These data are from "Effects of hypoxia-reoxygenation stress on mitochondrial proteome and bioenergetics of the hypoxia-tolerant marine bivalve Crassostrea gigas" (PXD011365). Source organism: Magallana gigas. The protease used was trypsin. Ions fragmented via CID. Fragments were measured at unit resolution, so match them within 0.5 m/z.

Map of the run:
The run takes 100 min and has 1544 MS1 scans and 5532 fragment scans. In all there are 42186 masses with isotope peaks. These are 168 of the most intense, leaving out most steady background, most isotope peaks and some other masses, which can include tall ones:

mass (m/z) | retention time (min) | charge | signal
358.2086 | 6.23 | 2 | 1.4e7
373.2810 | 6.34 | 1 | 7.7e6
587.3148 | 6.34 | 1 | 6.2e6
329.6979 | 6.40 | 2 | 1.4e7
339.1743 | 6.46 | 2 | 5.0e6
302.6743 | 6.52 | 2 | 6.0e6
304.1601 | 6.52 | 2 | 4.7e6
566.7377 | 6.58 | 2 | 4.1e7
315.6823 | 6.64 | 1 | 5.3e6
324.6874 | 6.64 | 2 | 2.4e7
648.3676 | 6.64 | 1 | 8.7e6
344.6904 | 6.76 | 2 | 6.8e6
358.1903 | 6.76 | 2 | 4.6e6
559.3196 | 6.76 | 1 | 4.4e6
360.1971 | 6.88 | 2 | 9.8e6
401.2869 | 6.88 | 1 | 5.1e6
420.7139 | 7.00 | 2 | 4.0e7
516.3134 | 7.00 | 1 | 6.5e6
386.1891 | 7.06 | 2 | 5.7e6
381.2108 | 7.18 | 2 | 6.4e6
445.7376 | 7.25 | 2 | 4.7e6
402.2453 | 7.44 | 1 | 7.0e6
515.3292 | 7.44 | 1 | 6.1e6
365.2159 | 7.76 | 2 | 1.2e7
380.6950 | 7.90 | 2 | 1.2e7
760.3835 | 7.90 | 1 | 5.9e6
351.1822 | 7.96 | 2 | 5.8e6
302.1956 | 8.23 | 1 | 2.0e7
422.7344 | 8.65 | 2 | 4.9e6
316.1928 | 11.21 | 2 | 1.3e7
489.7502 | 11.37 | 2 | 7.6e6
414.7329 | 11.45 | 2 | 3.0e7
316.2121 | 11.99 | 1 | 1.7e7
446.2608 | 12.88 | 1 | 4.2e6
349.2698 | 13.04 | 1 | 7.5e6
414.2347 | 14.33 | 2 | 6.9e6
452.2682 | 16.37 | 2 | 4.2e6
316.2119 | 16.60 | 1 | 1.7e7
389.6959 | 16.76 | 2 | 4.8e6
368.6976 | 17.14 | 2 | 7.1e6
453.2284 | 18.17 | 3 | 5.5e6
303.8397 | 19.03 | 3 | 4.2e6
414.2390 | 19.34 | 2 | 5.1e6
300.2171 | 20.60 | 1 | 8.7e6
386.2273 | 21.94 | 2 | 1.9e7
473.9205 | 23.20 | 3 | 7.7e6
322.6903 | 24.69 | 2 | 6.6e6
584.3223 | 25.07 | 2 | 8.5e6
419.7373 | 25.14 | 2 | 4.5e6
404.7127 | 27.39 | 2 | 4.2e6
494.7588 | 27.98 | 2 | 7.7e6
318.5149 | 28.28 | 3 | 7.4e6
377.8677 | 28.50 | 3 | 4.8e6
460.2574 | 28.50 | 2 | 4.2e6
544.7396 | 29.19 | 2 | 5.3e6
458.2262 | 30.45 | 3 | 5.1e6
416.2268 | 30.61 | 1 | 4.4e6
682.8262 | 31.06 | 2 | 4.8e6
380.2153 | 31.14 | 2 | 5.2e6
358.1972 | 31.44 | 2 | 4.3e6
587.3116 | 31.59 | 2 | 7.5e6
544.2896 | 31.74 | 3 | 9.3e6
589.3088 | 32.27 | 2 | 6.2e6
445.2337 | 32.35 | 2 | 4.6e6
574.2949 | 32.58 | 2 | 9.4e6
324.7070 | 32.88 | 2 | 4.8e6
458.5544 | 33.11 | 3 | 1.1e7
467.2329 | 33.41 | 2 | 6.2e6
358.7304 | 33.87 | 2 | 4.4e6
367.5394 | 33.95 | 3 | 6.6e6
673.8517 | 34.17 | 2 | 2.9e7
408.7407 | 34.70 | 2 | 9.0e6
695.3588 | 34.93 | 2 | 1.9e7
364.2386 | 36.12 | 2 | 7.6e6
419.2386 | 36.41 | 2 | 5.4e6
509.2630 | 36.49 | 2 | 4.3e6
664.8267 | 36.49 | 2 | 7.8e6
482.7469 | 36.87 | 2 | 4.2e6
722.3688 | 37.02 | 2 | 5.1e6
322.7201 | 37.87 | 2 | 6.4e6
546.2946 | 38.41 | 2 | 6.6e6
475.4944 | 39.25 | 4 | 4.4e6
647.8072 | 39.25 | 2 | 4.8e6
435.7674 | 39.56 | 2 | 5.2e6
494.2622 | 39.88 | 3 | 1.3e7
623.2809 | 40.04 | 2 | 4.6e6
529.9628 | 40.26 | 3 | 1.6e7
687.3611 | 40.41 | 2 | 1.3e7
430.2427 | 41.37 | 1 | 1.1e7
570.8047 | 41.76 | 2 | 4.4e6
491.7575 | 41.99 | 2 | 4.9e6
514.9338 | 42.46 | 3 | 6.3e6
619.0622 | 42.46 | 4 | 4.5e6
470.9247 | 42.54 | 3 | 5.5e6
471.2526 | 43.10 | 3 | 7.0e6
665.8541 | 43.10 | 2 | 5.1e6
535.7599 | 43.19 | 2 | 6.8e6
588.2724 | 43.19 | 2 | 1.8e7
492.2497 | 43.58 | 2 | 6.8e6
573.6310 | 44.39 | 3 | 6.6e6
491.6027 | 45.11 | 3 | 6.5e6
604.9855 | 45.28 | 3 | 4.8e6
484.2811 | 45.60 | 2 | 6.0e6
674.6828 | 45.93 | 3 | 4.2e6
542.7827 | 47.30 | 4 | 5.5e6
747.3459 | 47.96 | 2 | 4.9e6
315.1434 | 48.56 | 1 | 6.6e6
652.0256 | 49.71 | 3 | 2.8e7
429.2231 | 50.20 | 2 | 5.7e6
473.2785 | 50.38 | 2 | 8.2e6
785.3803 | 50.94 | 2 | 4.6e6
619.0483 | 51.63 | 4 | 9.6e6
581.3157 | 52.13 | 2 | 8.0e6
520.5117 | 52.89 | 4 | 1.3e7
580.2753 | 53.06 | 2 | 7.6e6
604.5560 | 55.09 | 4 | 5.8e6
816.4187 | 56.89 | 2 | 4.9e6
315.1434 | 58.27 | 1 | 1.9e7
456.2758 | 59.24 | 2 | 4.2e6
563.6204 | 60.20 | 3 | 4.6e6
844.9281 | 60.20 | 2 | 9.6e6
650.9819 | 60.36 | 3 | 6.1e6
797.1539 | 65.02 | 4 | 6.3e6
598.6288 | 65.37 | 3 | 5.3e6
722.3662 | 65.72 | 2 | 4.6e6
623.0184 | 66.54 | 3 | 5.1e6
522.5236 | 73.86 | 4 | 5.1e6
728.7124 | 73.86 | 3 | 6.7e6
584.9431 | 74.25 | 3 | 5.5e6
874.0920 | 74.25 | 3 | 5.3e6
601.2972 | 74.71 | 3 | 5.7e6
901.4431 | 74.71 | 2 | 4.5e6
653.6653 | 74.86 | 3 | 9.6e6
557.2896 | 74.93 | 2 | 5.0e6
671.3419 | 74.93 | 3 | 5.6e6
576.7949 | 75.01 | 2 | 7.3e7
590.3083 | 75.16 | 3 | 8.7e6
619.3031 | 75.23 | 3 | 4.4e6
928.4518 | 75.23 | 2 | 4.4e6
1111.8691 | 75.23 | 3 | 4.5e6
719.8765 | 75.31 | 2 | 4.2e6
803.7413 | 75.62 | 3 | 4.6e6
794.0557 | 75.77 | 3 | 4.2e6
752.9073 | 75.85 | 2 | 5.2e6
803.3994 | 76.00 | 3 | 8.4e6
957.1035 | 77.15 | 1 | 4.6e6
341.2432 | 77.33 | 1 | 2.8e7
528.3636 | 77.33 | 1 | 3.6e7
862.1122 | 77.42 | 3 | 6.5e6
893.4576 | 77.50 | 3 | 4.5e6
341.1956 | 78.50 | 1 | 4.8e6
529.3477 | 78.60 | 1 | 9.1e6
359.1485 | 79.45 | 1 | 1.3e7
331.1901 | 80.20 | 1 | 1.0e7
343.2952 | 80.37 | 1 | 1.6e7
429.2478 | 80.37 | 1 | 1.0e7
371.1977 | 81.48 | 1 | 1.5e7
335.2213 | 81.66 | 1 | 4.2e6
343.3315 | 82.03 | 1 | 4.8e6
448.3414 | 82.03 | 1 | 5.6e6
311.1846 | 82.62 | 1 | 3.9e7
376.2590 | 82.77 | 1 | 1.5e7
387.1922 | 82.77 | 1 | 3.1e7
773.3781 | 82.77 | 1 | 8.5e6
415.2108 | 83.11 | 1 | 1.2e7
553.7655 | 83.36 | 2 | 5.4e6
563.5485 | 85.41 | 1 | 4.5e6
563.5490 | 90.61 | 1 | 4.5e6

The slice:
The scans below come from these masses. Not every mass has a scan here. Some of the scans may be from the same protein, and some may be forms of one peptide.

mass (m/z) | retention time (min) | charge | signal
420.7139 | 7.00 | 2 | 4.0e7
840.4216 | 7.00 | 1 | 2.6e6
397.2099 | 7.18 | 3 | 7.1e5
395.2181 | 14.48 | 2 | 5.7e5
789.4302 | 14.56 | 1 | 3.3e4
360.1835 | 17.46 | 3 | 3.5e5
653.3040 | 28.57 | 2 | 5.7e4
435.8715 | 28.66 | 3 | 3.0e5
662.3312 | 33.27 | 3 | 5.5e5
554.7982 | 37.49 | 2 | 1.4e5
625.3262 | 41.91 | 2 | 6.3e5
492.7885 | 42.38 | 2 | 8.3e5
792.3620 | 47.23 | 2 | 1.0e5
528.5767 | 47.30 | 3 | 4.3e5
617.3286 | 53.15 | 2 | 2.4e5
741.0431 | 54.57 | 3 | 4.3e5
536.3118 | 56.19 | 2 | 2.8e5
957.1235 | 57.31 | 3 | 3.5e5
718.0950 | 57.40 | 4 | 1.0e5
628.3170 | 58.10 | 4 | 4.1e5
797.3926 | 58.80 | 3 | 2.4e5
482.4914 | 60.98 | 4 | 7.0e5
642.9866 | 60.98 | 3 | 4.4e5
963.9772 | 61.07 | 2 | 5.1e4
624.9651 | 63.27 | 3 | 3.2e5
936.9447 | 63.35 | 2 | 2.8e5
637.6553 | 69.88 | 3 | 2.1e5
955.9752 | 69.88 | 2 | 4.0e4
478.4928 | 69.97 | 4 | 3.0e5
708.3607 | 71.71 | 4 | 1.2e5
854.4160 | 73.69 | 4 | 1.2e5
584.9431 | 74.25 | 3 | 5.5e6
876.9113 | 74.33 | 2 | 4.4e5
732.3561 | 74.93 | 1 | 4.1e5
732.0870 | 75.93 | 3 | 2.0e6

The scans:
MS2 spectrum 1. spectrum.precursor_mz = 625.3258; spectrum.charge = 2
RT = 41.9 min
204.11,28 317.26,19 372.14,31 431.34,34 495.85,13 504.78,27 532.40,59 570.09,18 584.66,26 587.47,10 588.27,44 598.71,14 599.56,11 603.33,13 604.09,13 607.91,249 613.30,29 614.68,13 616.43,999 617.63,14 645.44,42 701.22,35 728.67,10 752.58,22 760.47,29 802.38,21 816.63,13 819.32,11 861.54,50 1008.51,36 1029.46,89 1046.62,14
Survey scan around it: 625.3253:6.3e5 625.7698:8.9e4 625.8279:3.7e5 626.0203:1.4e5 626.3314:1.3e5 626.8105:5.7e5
Annotated peaks: 204.11 (y2 +GK) | 317.26 (y3 +I) | 431.34 (y4 +N) | 532.40 (y5 +T) | 645.44 (y6 +L) | 760.47 (y7 +D) | 861.54 (y8 +T) | 1008.51 (y9 +M[+15.9949]) | 504.78 (y9++) | 1046.62 (b9) | 372.14 (b3-NH3) | 588.27 (b5-NH3) | 701.22 (b6-NH3) | 802.38 (b7-NH3) | 1029.46 (b9-NH3) | 616.43 (p-H2O++)
Best candidate: QIM[+15.9949]TDLTNIGK (prob. 0.99)

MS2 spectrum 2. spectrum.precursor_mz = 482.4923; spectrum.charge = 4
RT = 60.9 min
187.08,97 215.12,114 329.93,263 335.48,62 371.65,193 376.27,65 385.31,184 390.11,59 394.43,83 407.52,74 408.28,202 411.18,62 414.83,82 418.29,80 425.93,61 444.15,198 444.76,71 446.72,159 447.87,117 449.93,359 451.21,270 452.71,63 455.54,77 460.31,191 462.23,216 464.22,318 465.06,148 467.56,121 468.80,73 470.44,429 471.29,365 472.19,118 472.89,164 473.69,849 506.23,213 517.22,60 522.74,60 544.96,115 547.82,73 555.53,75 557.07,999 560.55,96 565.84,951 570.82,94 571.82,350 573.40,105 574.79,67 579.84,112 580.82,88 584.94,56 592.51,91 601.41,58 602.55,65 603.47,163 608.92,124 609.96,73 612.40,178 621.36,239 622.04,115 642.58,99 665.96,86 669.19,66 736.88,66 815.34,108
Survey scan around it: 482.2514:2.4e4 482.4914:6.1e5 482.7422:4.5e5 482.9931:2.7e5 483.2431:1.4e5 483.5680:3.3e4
Annotated peaks: 385.31 (y6++) | 557.07 (y9++ +TIE) | 621.36 (y10++ +E) | 414.83 (y10+++) | 571.82 (y14+++) | 215.12 (b2 +TL) | 573.40 (b5 +KDD) | 815.34 (b7 +LE) | 408.28 (b7++) | 579.84 (b10++ +TIE) | 187.08 (a2) | 449.93 (y7++ or b8-H2O++) | 506.23 (y8++ or b9-H2O++)
Best candidate: TLKDDLETIEGM[+15.9949]KFDR (prob. 0.99)

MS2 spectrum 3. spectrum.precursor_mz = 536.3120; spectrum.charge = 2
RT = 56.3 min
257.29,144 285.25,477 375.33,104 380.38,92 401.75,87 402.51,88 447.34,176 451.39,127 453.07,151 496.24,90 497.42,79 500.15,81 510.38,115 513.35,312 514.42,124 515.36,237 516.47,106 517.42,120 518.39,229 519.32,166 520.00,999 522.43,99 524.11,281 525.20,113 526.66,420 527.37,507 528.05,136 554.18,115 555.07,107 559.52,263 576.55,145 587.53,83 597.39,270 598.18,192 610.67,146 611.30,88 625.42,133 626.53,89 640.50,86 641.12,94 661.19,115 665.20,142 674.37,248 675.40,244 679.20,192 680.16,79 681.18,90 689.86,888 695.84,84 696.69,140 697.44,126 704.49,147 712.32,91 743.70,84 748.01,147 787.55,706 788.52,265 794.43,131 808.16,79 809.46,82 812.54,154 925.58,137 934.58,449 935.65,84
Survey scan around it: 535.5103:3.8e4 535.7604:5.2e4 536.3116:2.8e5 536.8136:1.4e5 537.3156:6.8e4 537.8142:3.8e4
Annotated peaks: 559.52 (y5) | 674.37 (y6 +D) | 787.55 (y7 +L) | 934.58 (y8 +F) | 285.25 (b2 +HF) | 513.35 (b4 +LD) | 812.54 (b7 +VSI) | 925.58 (b8 +I) | 380.38 (b3-H2O) | 257.29 (a2 or b4++) | 527.37 (p-H2O++) | 514.42 (b4 isotope) | 788.52 (y7 isotope) | 935.65 (y8 isotope)
Best candidate: HFLDVSIIK (prob. 0.90)

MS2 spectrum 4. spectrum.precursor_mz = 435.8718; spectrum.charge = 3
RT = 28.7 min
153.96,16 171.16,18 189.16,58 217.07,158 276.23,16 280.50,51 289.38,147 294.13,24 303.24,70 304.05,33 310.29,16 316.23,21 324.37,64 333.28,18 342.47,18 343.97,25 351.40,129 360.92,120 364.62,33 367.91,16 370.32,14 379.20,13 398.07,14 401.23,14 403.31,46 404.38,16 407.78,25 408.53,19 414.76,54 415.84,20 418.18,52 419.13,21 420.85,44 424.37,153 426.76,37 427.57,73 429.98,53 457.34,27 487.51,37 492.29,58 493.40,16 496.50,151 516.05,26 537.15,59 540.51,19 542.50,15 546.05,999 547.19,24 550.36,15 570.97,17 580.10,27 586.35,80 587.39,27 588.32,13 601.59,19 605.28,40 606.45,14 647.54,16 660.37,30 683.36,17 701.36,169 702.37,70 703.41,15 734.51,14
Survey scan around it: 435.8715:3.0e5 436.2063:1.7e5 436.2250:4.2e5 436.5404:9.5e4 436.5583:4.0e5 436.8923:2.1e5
Annotated peaks: 457.34 (y3 +M[+15.9949]YK) | 586.35 (y4 +E) | 701.36 (y5 +D) | 351.40 (y5++) | 407.78 (y6++ +I) | 492.29 (b4) | 605.28 (b5 +I) | 303.24 (b5++) | 360.92 (b6++ +D) | 493.40 (b4 isotope) | 606.45 (b5 isotope)
Best candidate: FKSEIDEM[+15.9949]YK (prob. 0.99)

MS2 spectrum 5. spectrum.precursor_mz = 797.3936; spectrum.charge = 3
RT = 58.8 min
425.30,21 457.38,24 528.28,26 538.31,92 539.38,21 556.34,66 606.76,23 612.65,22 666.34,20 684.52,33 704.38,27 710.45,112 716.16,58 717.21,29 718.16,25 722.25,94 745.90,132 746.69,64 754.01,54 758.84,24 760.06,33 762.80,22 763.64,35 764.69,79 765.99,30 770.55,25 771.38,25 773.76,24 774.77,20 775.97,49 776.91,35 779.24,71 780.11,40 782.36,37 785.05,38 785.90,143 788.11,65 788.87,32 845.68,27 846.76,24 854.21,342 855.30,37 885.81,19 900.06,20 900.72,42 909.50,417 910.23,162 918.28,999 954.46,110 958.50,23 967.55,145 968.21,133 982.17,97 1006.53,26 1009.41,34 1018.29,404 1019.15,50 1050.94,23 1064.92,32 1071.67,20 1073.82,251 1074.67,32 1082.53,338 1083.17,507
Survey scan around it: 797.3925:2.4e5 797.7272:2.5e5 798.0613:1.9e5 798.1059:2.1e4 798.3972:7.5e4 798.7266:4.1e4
Annotated peaks: 745.90 (y13++) | 854.21 (y15++ +DT) | 918.28 (y16++ +Q) | 967.55 (y17++ +V) | 1018.29 (y18++ +T) | 1082.53 (y19++ +E) | 722.25 (y19+++) | 457.38 (b4) | 556.34 (b5 +V) | 684.52 (b6 +Q) | 1071.67 (b10) | 538.31 (b5-H2O) | 1073.82 (y19-H2O++ or y19-NH3++) | 539.38 (b5-H2O isotope)
Best candidate: LLETVQDTGNYLQNGLHEM[+15.9949]AK (prob. 0.90)

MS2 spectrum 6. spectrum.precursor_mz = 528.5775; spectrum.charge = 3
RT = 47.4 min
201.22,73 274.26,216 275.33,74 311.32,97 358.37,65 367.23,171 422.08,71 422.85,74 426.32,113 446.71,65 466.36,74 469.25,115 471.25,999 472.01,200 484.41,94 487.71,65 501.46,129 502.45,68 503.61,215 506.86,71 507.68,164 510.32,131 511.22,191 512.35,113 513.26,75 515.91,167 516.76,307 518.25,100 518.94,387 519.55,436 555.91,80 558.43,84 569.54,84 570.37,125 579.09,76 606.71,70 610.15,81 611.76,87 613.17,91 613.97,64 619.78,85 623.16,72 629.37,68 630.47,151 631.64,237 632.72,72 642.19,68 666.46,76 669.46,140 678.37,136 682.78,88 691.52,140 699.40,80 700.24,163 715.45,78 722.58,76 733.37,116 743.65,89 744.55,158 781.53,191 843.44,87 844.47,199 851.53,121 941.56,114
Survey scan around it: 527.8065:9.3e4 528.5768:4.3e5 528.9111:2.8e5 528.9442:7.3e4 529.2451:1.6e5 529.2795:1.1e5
Annotated peaks: 469.25 (y3 +M[+15.9949]M[+15.9949]R) | 570.37 (y4 +T) | 733.37 (y5 +Y) | 367.23 (y5++) | 516.76 (y8++ +GLE) | 678.37 (y11++ +VHS) | 722.58 (b7) | 851.53 (b8 +E) | 426.32 (b8++) | 558.43 (b10++ +YT) | 715.45 (y5-H2O) | 422.85 (y6-H2O++) | 201.22 (a2) | 507.68 (b9++ or y8-H2O++)
Best candidate: DIVHSGLEYTM[+15.9949]M[+15.9949]R (prob. 0.99)

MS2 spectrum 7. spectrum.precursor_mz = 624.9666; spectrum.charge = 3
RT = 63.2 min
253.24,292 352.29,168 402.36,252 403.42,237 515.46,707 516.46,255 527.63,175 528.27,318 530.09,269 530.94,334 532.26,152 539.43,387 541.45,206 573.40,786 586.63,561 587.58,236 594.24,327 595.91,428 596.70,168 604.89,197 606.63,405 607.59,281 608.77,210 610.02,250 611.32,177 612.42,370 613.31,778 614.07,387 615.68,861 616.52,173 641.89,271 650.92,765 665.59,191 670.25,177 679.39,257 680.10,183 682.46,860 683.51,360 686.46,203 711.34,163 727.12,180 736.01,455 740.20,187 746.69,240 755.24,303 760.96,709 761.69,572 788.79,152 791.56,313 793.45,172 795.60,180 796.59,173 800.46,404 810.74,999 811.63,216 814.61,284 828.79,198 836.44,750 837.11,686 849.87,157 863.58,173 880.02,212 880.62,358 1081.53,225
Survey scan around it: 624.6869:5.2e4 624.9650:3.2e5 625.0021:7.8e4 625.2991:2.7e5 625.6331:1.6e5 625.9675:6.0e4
Annotated peaks: 573.40 (y5) | 686.46 (y6 +L) | 800.46 (y7 +N) | 606.63 (y10++ +M[+15.9949]TY) | 880.02 (y15++) | 594.24 (b10++) | 650.92 (b11++ +L) | 679.39 (b12++ +G) | 736.01 (b13++ +L) | 793.45 (b14++ +D) | 849.87 (b15++ +L) | 528.27 (b9-H2O++) | 670.25 (b12-H2O++) | 641.89 (y11++ or b11-H2O++)
Best candidate: NIM[+15.9949]DTAM[+15.9949]TYNLGLDLR (prob. 0.90)

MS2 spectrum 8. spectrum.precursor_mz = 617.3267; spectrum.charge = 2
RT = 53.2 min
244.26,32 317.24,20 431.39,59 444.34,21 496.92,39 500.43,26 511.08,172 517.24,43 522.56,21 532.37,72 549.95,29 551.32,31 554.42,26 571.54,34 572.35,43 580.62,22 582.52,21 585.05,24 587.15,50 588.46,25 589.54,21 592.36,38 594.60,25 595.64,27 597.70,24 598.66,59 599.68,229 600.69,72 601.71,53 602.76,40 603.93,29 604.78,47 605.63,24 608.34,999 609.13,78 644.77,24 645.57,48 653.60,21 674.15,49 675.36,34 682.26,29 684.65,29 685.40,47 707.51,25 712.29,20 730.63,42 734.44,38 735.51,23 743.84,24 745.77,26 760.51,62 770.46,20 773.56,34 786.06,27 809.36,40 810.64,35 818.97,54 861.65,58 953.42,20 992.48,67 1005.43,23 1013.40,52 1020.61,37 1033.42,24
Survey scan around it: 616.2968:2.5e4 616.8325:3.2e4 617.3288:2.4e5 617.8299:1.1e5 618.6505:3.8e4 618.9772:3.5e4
Against scan 1, the neutral mass is about 16.00 Da lighter. Recurring here: scan 1's y3, y4, y5, y6, y7 and y8.
Annotated peaks: 317.24 (y3 +IGK) | 431.39 (y4 +N) | 532.37 (y5 +T) | 645.57 (y6 +L) | 760.51 (y7 +D) | 861.65 (y8 +T) | 572.35 (b5-NH3) | 685.40 (b6-NH3) | 608.34 (p-H2O++)
Best candidate: QIMTDLTNIGK (prob. 0.99)

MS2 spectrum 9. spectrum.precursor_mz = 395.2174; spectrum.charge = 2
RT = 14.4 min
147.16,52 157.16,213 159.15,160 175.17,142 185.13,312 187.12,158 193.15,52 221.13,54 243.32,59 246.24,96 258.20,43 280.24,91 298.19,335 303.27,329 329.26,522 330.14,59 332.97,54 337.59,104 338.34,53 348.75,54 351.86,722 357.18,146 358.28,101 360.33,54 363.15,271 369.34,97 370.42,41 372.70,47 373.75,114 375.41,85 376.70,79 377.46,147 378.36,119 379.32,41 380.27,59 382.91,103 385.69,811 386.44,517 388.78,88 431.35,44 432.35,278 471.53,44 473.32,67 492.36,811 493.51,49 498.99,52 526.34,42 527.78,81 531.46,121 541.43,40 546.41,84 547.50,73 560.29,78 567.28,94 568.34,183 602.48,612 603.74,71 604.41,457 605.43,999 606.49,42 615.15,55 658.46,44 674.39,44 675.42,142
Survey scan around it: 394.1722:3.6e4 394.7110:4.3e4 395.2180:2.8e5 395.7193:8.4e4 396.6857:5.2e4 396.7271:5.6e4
Annotated peaks: 175.17 (y1 +R) | 246.24 (y2 +A) | 492.36 (y4 +VM[+15.9949]) | 605.43 (y5 +L) | 303.27 (y5++) | 351.86 (y6++ +P) | 185.13 (b2 +SP) | 298.19 (b3 +L) | 280.24 (b3-H2O) | 526.34 (b5-H2O) | 369.34 (a4) | 157.16 (a2 or y1-H2O) | 386.44 (p-H2O++) | 493.51 (y4 isotope) | 606.49 (y5 isotope)
Best candidate: SPLVM[+15.9949]AR (prob. 0.95)

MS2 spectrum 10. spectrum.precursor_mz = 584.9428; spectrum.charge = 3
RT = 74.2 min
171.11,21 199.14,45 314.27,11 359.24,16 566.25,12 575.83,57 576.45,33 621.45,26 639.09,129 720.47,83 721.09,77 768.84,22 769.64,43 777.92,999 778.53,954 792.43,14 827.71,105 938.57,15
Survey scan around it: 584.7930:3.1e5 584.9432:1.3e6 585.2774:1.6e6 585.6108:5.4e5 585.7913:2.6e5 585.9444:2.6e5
Annotated peaks: 639.09 (y9++) | 720.47 (y10++ +Y) | 777.92 (y11++ +D) | 827.71 (y12++ +V) | 199.14 (b2 +VV) | 314.27 (b3 +D) | 576.45 (y4-H2O) | 768.84 (y11-H2O++) | 171.11 (a2)
Best candidate: VVDYPDHFWFWNK (prob. 0.90)

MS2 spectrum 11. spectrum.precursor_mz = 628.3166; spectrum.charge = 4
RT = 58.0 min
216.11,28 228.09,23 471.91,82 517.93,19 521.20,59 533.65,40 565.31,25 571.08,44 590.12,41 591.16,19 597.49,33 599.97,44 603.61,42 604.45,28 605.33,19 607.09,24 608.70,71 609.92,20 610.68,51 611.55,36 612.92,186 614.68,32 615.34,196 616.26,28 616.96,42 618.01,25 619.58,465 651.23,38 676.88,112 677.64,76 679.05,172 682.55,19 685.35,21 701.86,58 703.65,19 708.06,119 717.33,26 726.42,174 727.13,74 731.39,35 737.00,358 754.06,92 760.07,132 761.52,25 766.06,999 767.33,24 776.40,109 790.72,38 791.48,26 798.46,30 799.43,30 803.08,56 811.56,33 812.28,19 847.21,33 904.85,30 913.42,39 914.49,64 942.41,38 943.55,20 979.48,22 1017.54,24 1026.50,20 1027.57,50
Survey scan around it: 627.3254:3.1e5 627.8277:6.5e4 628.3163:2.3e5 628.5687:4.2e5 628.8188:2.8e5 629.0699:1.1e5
Annotated peaks: 676.88 (y13++) | 726.42 (y14++ +V) | 776.40 (y15++ +V) | 811.56 (y16++ +A) | 708.06 (y20+++) | 737.00 (y21+++ +S) | 766.06 (y22+++ +S) | 216.11 (b2 +NT) | 615.34 (y6-NH3) | 942.41 (b9-H2O) | 760.07 (y22-H2O+++ or y22-NH3+++) | 616.26 (y6-NH3 isotope) | 943.55 (b9-H2O isotope)
Best candidate: NTSSSPEWAVVSSLPKHAGDELAK (prob. 0.99)

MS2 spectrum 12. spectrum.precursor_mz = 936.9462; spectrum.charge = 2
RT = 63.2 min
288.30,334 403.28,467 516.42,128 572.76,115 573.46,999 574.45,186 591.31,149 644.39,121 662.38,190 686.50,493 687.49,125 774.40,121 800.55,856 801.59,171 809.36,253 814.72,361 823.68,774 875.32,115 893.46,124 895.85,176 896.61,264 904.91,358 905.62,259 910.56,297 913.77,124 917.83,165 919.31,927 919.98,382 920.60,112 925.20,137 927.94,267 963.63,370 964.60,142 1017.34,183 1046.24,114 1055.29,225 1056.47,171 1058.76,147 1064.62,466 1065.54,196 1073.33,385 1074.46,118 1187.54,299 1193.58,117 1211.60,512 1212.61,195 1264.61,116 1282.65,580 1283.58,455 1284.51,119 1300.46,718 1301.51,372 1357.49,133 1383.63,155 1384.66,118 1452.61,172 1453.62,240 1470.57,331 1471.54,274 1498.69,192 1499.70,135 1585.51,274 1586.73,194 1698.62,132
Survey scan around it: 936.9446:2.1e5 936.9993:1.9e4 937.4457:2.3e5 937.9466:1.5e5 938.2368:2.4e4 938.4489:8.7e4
The same neutral mass as scan 7, at another charge and at about the same time. The peaks in common include scan 7's y5, y6 and y7.
Annotated peaks: 288.30 (y2 +LR) | 403.28 (y3 +D) | 516.42 (y4 +L) | 573.46 (y5 +G) | 686.50 (y6 +L) | 800.55 (y7 +N) | 963.63 (y8 +Y) | 1064.62 (y9 +T) | 1211.60 (y10 +M[+15.9949]) | 1282.65 (y11 +A) | 1383.63 (y12 +T) | 1498.69 (y13 +D) | 823.68 (y14++ +M[+15.9949]) | 591.31 (b5) | 662.38 (b6 +A) | 809.36 (b7 +M[+15.9949]) | 910.56 (b8 +T) | 1073.33 (b9 +Y) | 1187.54 (b10 +N) | 1300.46 (b11 +L) | 1357.49 (b12 +G) | 1470.57 (b13 +L) | 1585.51 (b14 +D) | 1698.62 (b15 +L) | 1193.58 (y10-H2O) | 1264.61 (y11-H2O) | 644.39 (b6-H2O) | 893.46 (b8-NH3) | 1452.61 (b13-H2O) | 1453.62 (b13-NH3) | 927.94 (p-H2O++) | 574.45 (y5 isotope) | 687.49 (y6 isotope) | 801.59 (y7 isotope) | 964.60 (y8 isotope) | 1065.54 (y9 isotope) | 1074.46 (b9 isotope) | 1212.61 (y10 isotope) | 1283.58 (y11 isotope) | 1301.51 (b11 isotope) | 1384.66 (y12 isotope) | 1471.54 (b13 isotope) | 1499.70 (y13 isotope)
Best candidate: NIM[+15.9949]DTAM[+15.9949]TYNLGLDLR (prob. 0.99)

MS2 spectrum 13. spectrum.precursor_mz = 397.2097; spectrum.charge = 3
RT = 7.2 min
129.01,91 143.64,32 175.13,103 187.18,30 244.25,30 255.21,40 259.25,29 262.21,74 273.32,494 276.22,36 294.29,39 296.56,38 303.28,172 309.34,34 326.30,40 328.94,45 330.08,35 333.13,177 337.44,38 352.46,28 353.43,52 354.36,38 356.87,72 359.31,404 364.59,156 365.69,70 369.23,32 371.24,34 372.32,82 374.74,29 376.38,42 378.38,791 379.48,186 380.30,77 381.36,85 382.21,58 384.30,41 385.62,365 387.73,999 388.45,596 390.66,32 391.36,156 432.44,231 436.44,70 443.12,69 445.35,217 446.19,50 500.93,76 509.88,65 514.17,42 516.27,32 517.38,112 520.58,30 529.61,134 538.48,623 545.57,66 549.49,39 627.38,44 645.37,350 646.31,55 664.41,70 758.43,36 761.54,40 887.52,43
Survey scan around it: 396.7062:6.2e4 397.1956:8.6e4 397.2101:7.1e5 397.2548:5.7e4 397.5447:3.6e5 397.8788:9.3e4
Annotated peaks: 175.13 (y1 +R) | 303.28 (y2 +K) | 432.44 (y3 +E) | 273.32 (y4++ +L) | 761.54 (y6 +SE) | 381.36 (y6++) | 445.35 (y7++ +K) | 509.88 (y8++ +E) | 538.48 (y9++ +G) | 359.31 (y9+++) | 378.38 (y10+++ +G) | 516.27 (b6) | 645.37 (b7 +E) | 758.43 (b8 +L) | 887.52 (b9 +E) | 529.61 (y9-H2O++) | 372.32 (y6-H2O++ or y10-H2O+++) | 391.36 (p-H2O+++) | 646.31 (b7 isotope)
Best candidate: GGGEKSELEKR (prob. 0.99)

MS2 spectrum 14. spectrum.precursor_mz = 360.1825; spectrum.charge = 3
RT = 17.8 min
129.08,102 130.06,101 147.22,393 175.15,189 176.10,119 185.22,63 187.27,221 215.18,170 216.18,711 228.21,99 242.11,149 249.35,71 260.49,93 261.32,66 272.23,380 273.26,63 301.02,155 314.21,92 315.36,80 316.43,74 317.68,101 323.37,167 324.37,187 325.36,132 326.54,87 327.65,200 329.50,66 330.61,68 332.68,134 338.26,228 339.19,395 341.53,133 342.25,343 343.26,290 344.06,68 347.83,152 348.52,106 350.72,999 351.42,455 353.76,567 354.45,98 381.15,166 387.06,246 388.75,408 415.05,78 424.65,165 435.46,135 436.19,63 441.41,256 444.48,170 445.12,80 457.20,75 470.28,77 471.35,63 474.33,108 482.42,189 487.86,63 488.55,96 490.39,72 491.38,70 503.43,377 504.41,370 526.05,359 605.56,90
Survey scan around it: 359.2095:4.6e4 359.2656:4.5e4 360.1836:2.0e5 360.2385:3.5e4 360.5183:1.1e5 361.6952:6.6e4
Annotated peaks: -
Best candidate: not identified

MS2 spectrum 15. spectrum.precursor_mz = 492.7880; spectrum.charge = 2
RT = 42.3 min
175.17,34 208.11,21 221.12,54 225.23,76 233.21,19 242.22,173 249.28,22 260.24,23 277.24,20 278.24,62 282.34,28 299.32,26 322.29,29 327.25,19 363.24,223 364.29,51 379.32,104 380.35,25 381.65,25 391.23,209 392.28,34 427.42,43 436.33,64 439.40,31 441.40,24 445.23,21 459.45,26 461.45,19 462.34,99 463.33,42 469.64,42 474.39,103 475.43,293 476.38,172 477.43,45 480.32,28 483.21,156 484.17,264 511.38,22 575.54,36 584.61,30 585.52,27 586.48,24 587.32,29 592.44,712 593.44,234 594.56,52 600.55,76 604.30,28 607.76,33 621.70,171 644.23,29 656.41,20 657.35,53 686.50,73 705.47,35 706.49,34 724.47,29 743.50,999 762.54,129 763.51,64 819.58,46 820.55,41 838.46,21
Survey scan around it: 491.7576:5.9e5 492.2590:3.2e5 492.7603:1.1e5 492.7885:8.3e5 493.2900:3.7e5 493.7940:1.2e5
Annotated peaks: 260.24 (y2 +LK) | 474.39 (y4 +TL) | 686.50 (y6 +PD) | 743.50 (y7 +G) | 242.22 (b2 +LQ) | 299.32 (b3 +G) | 511.38 (b5 +PD) | 838.46 (b8 +TLL) | 225.23 (b2-NH3) | 282.34 (b3-NH3) | 379.32 (b4-NH3) | 484.17 (p-H2O++) | 380.35 (b4-NH3 isotope)
Best candidate: LQGPDTLLK (prob. 0.98)

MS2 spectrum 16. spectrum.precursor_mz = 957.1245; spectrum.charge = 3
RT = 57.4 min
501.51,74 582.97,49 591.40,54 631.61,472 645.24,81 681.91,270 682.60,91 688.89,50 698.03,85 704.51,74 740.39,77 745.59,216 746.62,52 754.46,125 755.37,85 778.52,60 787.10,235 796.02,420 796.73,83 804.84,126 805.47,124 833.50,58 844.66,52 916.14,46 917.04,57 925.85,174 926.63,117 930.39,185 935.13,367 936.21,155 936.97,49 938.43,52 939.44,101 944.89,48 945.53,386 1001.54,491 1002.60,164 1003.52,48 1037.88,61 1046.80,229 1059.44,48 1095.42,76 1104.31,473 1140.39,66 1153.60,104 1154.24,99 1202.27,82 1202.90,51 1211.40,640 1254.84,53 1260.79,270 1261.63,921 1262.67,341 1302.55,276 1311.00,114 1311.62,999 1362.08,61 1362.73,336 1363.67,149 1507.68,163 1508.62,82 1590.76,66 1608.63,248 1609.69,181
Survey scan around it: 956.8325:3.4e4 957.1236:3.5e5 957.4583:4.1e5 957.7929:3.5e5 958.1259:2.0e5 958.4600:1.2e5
Annotated peaks: 591.40 (y5) | 704.51 (y6 +I) | 1001.54 (y9 +PAE) | 501.51 (y9++) | 582.97 (y10++ +Y) | 1261.63 (y11 +P) | 631.61 (y11++) | 1362.73 (y12 +T) | 681.91 (y12++) | 1046.80 (y19++) | 1104.31 (y20++ +D) | 1153.60 (y21++ +V) | 1211.40 (y22++ +D) | 1260.79 (y23++ +V) | 1311.62 (y24++ +T) | 778.52 (b7) | 1507.68 (b14) | 754.46 (b14++) | 1608.63 (b15 +T) | 804.84 (b15++) | 935.13 (b17++ +PY) | 1254.84 (b23++) | 1362.08 (b25++ +SQ) | 1202.27 (y22-H2O++) | 645.24 (b6-H2O) | 688.89 (b13-H2O++) | 745.59 (b14-H2O++) | 1590.76 (b15-H2O) | 796.02 (b15-H2O++) | 925.85 (b17-H2O++) | 698.03 (b13++ or y19+++) | 1002.60 (y9 isotope) | 1262.67 (y11 isotope) | 1363.67 (y12 isotope) | 1508.62 (b14 isotope) | 1609.69 (b15 isotope)
Best candidate: TM[+15.9949]TVDVDSSYAHALTPYPAEITQSQK (prob. 0.99)

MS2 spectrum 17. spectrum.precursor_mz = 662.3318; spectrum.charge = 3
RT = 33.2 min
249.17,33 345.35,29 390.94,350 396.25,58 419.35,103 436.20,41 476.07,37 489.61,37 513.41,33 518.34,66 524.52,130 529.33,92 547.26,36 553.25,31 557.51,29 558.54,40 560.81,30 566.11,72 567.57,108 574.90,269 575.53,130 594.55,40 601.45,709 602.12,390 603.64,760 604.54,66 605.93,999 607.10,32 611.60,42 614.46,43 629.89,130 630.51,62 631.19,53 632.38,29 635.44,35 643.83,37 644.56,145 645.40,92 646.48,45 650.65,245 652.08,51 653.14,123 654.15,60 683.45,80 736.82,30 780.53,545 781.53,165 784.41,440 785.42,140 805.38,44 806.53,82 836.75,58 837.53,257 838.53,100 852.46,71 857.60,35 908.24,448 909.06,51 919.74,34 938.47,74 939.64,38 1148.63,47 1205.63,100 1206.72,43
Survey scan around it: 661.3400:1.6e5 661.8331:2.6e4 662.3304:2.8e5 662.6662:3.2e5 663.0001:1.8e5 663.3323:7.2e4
Annotated peaks: 513.41 (y5) | 683.45 (y7 +P[+15.9949]G) | 780.53 (y8 +P) | 390.94 (y8++) | 837.53 (y9 +G) | 419.35 (y9++) | 476.07 (y10++ +I) | 524.52 (y11++ +P) | 601.45 (y13++ +PG) | 908.24 (y19++) | 605.93 (y19+++) | 249.17 (b5++) | 784.41 (b8 +DGD) | 938.47 (b10 +PG) | 518.34 (b11++ +P) | 1148.63 (b12 +I) | 574.90 (b12++) | 1205.63 (b13 +G) | 603.64 (b13++) | 652.08 (b14++ +P) | 857.60 (b19++) | 781.53 (y8 isotope) | 838.53 (y9 isotope) | 939.64 (b10 isotope) | 1206.72 (b13 isotope)
Best candidate: GLP[+15.9949]GRDGDPGPIGPP[+15.9949]GPSGPR (prob. 0.60)

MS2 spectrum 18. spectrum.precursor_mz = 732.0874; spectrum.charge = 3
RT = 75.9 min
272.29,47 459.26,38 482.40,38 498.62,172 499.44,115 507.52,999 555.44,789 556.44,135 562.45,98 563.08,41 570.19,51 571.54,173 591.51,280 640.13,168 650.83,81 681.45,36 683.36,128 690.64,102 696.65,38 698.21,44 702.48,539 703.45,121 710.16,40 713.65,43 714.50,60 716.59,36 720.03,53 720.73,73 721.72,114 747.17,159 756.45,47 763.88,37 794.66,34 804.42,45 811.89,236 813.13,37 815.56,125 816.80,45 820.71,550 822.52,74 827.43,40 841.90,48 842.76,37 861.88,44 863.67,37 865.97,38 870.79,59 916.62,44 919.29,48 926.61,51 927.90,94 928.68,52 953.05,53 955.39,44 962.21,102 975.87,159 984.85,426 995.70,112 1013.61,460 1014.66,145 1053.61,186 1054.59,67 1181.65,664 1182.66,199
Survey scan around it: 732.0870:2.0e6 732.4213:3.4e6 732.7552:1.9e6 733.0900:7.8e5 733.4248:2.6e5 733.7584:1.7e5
Annotated peaks: 272.29 (y2 +PR) | 555.44 (y5 +PSV) | 702.48 (y6 +F) | 815.56 (y7 +L) | 916.62 (y8 +T) | 1013.61 (y9 +P) | 507.52 (y9++) | 571.54 (y10++ +Q) | 756.45 (y13++ +KEL) | 870.79 (y15++ +DI) | 927.90 (y16++ +D) | 984.85 (y17++ +L) | 683.36 (b6) | 1053.61 (b9 +KEL) | 1181.65 (b10 +Q) | 591.51 (b10++) | 640.13 (b11++ +P) | 690.64 (b12++ +T) | 747.17 (b13++ +L) | 820.71 (b14++ +F) | 962.21 (b17++ +PSV) | 562.45 (y10-H2O++) | 975.87 (y17-H2O++) | 556.44 (y5 isotope) | 703.45 (y6 isotope) | 1014.66 (y9 isotope) | 1054.59 (b9 isotope) | 1182.66 (b10 isotope)
Best candidate: LLLDDIKELQPTLFPSVPR (prob. 0.99)

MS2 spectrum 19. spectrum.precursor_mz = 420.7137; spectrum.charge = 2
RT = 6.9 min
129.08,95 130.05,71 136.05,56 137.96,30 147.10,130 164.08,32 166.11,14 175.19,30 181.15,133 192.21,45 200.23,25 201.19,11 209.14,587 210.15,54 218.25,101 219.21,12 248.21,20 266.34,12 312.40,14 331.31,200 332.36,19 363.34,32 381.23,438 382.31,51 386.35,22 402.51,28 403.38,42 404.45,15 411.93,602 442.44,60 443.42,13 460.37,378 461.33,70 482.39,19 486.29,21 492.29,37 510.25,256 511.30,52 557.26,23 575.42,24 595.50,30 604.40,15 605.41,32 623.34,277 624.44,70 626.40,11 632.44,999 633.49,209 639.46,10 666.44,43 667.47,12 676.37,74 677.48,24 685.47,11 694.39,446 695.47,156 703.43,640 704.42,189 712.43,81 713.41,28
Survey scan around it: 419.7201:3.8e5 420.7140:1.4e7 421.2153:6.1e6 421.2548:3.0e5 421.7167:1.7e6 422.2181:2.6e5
Annotated peaks: 147.10 (y1 +K) | 218.25 (y2 +A) | 331.31 (y3 +L) | 460.37 (y4 +E) | 575.42 (y5 +D) | 632.44 (y6 +G) | 703.43 (y7 +A) | 209.14 (b2 +HA) | 381.23 (b4 +GD) | 510.25 (b5 +E) | 623.34 (b6 +L) | 694.39 (b7 +A) | 129.08 (y1-H2O) | 200.23 (y2-H2O) | 557.26 (y5-H2O) | 248.21 (b3-H2O) | 492.29 (b5-H2O) | 605.41 (b6-H2O) | 676.37 (b7-H2O) | 181.15 (a2) | 411.93 (p-H2O++) | 382.31 (b4 isotope) | 461.33 (y4 isotope) | 511.30 (b5 isotope) | 624.44 (b6 isotope) | 633.49 (y6 isotope) | 677.48 (b7-H2O isotope) | 695.47 (b7 isotope) | 704.42 (y7 isotope)
Best candidate: HAGDELAK (prob. 0.99)

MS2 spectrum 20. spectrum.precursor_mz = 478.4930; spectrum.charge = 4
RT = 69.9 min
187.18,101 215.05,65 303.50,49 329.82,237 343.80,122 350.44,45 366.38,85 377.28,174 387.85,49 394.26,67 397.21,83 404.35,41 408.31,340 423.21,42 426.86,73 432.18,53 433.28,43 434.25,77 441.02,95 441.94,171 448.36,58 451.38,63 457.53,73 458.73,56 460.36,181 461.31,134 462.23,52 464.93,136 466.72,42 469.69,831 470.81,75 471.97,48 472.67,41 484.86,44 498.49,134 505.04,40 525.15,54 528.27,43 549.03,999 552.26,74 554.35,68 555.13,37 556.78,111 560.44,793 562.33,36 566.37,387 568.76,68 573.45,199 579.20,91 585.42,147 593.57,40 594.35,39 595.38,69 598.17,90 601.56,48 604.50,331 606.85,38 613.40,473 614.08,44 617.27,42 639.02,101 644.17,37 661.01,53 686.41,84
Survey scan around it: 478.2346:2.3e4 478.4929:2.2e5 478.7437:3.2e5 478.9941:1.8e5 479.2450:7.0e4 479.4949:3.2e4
Relative to scan 2, the neutral mass is about 16.00 Da lighter. Recurring here: that scan's b2, b5 and b7++. Shifted by that mass, divided by the ion's charge: scan 2's y6++ to 377.28, y9++ to 549.03, y10++ to 613.40, y14+++ to 566.37.
Annotated peaks: 377.28 (y6++) | 441.94 (y7++ +E) | 498.49 (y8++ +I) | 549.03 (y9++ +T) | 366.38 (y9+++) | 613.40 (y10++ +E) | 566.37 (y14+++) | 215.05 (b2 +TL) | 573.45 (b5 +KDD) | 686.41 (b6 +L) | 343.80 (b6++) | 408.31 (b7++ +E) | 187.18 (a2)
Best candidate: TLKDDLETIEGMKFDR (prob. 0.99)

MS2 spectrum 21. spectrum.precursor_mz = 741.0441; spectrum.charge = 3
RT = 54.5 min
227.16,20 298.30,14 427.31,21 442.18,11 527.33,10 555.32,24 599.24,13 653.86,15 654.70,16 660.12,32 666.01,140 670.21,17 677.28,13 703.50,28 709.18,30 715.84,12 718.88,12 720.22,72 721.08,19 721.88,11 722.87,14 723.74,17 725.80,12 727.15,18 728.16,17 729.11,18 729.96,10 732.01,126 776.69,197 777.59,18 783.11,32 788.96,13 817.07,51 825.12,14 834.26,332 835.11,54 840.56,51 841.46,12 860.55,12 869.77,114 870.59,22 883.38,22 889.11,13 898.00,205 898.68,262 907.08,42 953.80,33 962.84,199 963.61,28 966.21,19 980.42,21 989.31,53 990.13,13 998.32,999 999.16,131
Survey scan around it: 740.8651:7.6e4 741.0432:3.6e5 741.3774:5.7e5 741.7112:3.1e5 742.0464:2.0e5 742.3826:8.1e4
Annotated peaks: 776.69 (y14++) | 834.26 (y15++ +N[+0.9840]) | 869.77 (y16++ +A) | 898.00 (y17++ +G) | 962.84 (y18++ +E) | 998.32 (y19++ +A) | 666.01 (y19+++) | 703.50 (y20+++ +I) | 227.16 (b2 +II) | 427.31 (b4 +AE) | 555.32 (b6 +GA)
Best candidate: IIAEGAN[+0.9840]GPTTM[+15.9949]GADKIFLER (prob. 0.85)

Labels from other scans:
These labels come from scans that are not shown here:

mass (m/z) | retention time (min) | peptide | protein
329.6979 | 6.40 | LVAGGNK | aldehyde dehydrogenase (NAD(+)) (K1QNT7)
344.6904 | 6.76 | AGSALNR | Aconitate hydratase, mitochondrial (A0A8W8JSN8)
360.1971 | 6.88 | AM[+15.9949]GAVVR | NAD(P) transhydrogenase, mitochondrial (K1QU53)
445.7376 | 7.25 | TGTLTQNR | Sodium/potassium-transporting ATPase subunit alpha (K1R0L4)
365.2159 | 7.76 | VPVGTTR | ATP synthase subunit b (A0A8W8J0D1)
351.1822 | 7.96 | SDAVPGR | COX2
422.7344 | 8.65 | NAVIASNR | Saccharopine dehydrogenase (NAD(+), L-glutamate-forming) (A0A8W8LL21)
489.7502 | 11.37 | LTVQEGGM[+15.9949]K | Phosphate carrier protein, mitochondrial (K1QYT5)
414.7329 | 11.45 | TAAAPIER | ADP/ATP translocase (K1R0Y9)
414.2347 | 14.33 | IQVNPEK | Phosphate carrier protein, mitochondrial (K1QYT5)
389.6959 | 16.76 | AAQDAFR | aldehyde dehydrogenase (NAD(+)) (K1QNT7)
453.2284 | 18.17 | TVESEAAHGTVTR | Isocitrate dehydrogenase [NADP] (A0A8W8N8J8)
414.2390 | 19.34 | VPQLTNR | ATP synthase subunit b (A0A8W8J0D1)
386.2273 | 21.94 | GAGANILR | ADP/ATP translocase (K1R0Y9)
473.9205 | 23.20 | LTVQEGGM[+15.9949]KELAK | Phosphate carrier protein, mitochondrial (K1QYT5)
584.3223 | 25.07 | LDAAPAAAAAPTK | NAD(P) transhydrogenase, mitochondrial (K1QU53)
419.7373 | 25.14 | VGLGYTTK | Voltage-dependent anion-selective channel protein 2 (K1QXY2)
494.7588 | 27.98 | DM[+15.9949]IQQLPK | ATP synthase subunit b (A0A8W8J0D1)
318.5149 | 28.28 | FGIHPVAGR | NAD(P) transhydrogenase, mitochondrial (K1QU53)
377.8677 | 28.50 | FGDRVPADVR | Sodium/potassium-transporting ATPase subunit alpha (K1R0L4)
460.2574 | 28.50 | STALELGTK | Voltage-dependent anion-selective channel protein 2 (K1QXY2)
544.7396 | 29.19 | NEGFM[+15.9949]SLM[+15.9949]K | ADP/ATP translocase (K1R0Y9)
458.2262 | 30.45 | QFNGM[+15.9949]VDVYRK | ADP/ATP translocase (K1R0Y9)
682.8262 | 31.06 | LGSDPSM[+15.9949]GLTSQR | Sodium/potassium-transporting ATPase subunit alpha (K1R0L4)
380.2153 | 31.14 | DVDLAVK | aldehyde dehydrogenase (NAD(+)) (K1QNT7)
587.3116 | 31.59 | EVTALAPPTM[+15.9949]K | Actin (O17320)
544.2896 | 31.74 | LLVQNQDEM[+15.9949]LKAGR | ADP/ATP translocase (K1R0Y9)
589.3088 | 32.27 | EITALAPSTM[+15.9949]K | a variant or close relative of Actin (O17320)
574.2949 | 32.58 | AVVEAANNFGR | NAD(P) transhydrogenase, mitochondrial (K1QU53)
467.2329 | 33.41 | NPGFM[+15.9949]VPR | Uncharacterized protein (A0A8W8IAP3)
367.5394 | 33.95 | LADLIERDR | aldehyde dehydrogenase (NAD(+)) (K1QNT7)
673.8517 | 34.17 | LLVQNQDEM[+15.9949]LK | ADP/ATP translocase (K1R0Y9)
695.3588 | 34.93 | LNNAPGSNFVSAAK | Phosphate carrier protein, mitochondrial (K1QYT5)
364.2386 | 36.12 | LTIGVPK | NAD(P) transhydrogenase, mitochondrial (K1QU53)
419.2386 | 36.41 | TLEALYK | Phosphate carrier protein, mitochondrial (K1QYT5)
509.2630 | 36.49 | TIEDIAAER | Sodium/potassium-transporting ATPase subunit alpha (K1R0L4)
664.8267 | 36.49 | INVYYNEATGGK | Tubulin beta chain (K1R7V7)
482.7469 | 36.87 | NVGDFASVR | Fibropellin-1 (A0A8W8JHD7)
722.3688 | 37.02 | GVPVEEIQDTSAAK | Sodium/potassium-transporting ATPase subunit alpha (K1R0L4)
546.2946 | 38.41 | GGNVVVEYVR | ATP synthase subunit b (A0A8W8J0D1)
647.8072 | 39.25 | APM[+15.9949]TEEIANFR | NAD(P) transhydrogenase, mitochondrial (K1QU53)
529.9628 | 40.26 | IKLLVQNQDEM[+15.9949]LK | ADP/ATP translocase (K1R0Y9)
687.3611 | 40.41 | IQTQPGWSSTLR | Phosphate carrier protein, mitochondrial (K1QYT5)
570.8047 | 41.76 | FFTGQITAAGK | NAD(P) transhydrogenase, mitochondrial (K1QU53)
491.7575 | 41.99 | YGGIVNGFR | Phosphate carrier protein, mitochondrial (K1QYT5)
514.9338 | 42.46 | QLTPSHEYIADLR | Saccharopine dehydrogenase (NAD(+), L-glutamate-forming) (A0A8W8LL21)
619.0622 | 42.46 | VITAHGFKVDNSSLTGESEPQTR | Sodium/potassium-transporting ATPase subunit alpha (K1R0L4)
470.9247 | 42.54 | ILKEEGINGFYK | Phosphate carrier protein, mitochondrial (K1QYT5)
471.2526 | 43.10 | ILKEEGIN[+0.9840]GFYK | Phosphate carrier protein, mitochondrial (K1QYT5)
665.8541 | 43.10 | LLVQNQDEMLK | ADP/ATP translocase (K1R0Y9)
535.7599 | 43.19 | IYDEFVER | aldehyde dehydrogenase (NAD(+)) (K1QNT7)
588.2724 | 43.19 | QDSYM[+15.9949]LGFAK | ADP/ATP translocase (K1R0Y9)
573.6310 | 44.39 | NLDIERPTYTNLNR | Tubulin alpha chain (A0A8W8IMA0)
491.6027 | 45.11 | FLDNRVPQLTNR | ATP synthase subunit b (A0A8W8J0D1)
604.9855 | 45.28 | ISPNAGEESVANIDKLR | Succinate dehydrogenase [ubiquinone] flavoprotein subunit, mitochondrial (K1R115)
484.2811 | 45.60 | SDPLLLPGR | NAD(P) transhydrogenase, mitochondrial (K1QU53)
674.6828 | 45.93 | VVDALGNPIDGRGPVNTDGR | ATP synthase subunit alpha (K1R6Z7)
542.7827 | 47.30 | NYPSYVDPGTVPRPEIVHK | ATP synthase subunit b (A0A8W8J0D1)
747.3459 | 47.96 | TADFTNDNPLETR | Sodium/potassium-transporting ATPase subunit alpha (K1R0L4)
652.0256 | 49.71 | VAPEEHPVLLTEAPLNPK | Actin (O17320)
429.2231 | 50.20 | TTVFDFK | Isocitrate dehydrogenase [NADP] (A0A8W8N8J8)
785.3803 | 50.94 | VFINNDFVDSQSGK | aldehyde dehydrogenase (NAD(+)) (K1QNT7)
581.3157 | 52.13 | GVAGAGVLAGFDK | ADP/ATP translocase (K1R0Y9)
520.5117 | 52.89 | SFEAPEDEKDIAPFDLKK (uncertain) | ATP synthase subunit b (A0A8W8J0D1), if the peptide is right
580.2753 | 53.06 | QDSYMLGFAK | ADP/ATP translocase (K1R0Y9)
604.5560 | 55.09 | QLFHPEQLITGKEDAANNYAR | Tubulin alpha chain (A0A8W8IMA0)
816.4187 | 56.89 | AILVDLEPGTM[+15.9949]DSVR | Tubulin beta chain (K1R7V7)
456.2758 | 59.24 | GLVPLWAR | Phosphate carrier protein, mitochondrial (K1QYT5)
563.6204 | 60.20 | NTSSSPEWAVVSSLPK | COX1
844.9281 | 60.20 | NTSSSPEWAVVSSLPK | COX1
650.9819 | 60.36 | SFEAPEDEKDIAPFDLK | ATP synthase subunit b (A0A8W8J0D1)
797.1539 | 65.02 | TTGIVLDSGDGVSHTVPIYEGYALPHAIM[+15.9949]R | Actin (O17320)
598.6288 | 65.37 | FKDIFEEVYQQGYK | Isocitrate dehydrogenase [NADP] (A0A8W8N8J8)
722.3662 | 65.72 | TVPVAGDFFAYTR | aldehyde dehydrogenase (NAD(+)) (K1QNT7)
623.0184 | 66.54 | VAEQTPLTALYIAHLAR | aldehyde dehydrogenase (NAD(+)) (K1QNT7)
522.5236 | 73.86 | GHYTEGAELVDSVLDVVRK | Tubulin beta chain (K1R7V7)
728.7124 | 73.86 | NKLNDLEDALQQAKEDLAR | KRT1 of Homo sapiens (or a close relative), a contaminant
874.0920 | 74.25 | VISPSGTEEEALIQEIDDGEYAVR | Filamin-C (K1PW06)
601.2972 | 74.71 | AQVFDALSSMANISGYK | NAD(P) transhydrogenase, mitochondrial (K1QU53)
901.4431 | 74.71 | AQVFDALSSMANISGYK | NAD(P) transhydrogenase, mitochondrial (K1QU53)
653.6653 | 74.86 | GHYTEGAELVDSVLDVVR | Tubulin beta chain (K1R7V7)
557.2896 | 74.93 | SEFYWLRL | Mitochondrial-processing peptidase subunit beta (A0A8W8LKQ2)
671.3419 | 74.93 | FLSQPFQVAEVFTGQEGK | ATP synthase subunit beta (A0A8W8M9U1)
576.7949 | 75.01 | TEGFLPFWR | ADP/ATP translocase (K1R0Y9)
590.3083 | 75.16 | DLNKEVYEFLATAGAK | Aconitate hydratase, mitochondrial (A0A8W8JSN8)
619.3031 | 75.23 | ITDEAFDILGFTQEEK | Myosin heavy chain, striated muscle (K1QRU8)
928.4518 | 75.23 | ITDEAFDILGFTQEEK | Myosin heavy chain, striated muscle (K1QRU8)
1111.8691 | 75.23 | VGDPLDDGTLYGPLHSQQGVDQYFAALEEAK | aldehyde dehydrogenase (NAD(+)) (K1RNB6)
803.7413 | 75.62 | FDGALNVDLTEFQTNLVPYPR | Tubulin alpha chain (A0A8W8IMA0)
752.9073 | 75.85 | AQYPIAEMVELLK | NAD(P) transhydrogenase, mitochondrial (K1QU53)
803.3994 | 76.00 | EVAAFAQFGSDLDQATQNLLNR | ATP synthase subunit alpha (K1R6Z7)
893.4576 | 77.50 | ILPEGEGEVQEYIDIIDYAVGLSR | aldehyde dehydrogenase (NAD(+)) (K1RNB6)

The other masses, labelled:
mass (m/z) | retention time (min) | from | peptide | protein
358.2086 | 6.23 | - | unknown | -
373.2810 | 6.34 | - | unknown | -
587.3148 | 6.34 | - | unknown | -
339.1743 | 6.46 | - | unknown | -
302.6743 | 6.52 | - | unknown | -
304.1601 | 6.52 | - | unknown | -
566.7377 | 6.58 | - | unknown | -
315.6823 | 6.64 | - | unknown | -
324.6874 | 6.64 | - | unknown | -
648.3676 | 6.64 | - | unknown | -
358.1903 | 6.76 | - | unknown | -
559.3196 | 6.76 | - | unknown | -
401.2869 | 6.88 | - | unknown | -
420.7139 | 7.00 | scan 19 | HAGDELAK | COX1
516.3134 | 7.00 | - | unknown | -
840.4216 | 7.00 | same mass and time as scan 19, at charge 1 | HAGDELAK | COX1
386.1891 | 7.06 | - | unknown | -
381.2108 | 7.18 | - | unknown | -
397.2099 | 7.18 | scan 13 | GGGEKSELEKR | Heat shock protein 60 (A0A8W8MC43)
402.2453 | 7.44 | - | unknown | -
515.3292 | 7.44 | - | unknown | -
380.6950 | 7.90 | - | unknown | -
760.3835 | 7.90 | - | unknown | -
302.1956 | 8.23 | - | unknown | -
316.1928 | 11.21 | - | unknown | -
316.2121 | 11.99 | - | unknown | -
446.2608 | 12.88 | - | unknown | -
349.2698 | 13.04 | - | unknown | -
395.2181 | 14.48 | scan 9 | SPLVM[+15.9949]AR | Putative sodium/potassium-transporting ATPase subunit beta-2 (K1R7J6)
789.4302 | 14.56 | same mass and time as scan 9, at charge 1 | SPLVM[+15.9949]AR | Putative sodium/potassium-transporting ATPase subunit beta-2 (K1R7J6)
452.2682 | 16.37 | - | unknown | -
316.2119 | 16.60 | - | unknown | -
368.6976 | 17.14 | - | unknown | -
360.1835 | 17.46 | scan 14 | unknown | -
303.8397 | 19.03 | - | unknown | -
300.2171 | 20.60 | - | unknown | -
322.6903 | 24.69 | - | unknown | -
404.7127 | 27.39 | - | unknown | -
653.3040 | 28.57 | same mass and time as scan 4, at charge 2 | FKSEIDEM[+15.9949]YK | Long-chain-fatty-acid--CoA ligase (K1PUL2)
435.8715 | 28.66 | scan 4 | FKSEIDEM[+15.9949]YK | Long-chain-fatty-acid--CoA ligase (K1PUL2)
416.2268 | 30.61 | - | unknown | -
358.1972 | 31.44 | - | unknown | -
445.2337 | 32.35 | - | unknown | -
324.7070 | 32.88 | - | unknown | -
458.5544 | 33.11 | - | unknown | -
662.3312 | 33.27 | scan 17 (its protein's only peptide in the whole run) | GLP[+15.9949]GRDGDPGPIGPP[+15.9949]GPSGPR (uncertain) | Collagen alpha-2(I) chain (A0A8W8NCS6), if the peptide is right (rests on one peptide)
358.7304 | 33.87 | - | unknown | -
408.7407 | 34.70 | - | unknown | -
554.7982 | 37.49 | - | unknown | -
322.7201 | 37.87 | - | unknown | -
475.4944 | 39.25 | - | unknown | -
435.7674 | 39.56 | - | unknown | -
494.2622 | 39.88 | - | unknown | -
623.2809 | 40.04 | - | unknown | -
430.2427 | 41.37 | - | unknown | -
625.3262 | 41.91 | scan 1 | QIM[+15.9949]TDLTNIGK | Long-chain-fatty-acid--CoA ligase (K1PUL2)
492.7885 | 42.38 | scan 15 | LQGPDTLLK | Putative sodium/potassium-transporting ATPase subunit beta-2 (K1R7J6)
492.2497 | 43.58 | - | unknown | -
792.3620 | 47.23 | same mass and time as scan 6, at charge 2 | DIVHSGLEYTM[+15.9949]M[+15.9949]R | glutamate dehydrogenase [NAD(P)(+)] (K1QRQ2)
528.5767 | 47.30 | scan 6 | DIVHSGLEYTM[+15.9949]M[+15.9949]R | glutamate dehydrogenase [NAD(P)(+)] (K1QRQ2)
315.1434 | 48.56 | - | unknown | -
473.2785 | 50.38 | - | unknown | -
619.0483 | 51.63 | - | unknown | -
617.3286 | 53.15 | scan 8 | QIMTDLTNIGK | Long-chain-fatty-acid--CoA ligase (K1PUL2)
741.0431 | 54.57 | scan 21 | IIAEGAN[+0.9840]GPTTM[+15.9949]GADKIFLER | glutamate dehydrogenase [NAD(P)(+)] (K1QRQ2)
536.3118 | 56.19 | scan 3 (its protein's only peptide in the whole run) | HFLDVSIIK | beta-N-acetylhexosaminidase (A0A8W8HTQ4) (rests on one peptide)
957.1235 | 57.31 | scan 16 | TM[+15.9949]TVDVDSSYAHALTPYPAEITQSQK | Dolichyl-diphosphooligosaccharide--protein glycosyltransferase subunit 1 (A0A8W8LRU3)
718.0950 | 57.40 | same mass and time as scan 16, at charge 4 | TM[+15.9949]TVDVDSSYAHALTPYPAEITQSQK | Dolichyl-diphosphooligosaccharide--protein glycosyltransferase subunit 1 (A0A8W8LRU3)
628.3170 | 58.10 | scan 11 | NTSSSPEWAVVSSLPKHAGDELAK | COX1
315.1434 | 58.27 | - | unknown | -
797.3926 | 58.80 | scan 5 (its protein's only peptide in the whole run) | LLETVQDTGNYLQNGLHEM[+15.9949]AK | (S)-3-amino-2-methylpropionate transaminase (K1QXS3) (rests on one peptide)
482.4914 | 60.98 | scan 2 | TLKDDLETIEGM[+15.9949]KFDR | Heat shock protein 60 (A0A8W8MC43)
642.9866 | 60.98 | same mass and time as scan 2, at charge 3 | TLKDDLETIEGM[+15.9949]KFDR | Heat shock protein 60 (A0A8W8MC43)
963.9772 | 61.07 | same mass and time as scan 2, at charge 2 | TLKDDLETIEGM[+15.9949]KFDR | Heat shock protein 60 (A0A8W8MC43)
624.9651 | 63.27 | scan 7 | NIM[+15.9949]DTAM[+15.9949]TYNLGLDLR | glutamate dehydrogenase [NAD(P)(+)] (K1QRQ2)
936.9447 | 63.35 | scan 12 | NIM[+15.9949]DTAM[+15.9949]TYNLGLDLR | glutamate dehydrogenase [NAD(P)(+)] (K1QRQ2)
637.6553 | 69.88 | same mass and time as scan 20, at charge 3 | TLKDDLETIEGMKFDR | Heat shock protein 60 (A0A8W8MC43)
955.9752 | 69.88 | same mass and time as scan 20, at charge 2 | TLKDDLETIEGMKFDR | Heat shock protein 60 (A0A8W8MC43)
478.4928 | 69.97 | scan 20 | TLKDDLETIEGMKFDR | Heat shock protein 60 (A0A8W8MC43)
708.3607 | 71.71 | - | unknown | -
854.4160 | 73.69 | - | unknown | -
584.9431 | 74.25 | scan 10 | VVDYPDHFWFWNK | COX1
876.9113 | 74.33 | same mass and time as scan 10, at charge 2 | VVDYPDHFWFWNK | COX1
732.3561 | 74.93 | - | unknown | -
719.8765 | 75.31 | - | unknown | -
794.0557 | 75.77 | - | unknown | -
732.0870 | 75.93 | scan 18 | LLLDDIKELQPTLFPSVPR | Long-chain-fatty-acid--CoA ligase (K1PUL2)
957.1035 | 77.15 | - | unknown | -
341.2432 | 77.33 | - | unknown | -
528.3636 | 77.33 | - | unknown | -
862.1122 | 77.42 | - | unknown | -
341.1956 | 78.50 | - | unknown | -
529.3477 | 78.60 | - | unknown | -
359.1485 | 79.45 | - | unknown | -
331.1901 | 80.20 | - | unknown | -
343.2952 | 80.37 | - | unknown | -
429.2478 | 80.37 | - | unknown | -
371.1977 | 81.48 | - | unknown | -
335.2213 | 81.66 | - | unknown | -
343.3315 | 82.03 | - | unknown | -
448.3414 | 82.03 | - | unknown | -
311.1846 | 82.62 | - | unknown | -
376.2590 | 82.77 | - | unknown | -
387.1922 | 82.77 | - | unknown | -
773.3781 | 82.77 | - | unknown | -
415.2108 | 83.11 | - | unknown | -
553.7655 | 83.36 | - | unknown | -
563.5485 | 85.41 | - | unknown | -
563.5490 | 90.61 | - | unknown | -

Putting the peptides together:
- Scans 1, 4, 8 and 18: 3 peptides of Long-chain-fatty-acid--CoA ligase (CGI_10007209, K1PUL2, Magallana gigas). These scans cover residues 442-460, 728-738 and 780-789 of its 865 residues.
- Scans 2, 13 and 20: 2 peptides of Heat shock protein 60 (A0A8W8MC43, Magallana gigas). These scans cover residues 203-218 and 357-367 of its 570 residues.
- Scans 6, 7, 12 and 21: 3 peptides of glutamate dehydrogenase [NAD(P)(+)] (CGI_10017227, K1QRQ2, Magallana gigas). These scans cover residues 383-403, 488-500 and 504-519 of its 542 residues.
- Scans 9 and 15: 2 peptides of Putative sodium/potassium-transporting ATPase subunit beta-2 (CGI_10028508, K1R7J6, Magallana gigas). These scans cover residues 85-93 and 268-274 of its 313 residues.
- Scans 10, 11 and 19: 3 peptides of Cytochrome c oxidase subunit 1 (COX1, A0A0G2R554, Magallana gigas). These scans cover residues 463-475 and 510-533 of its 538 residues.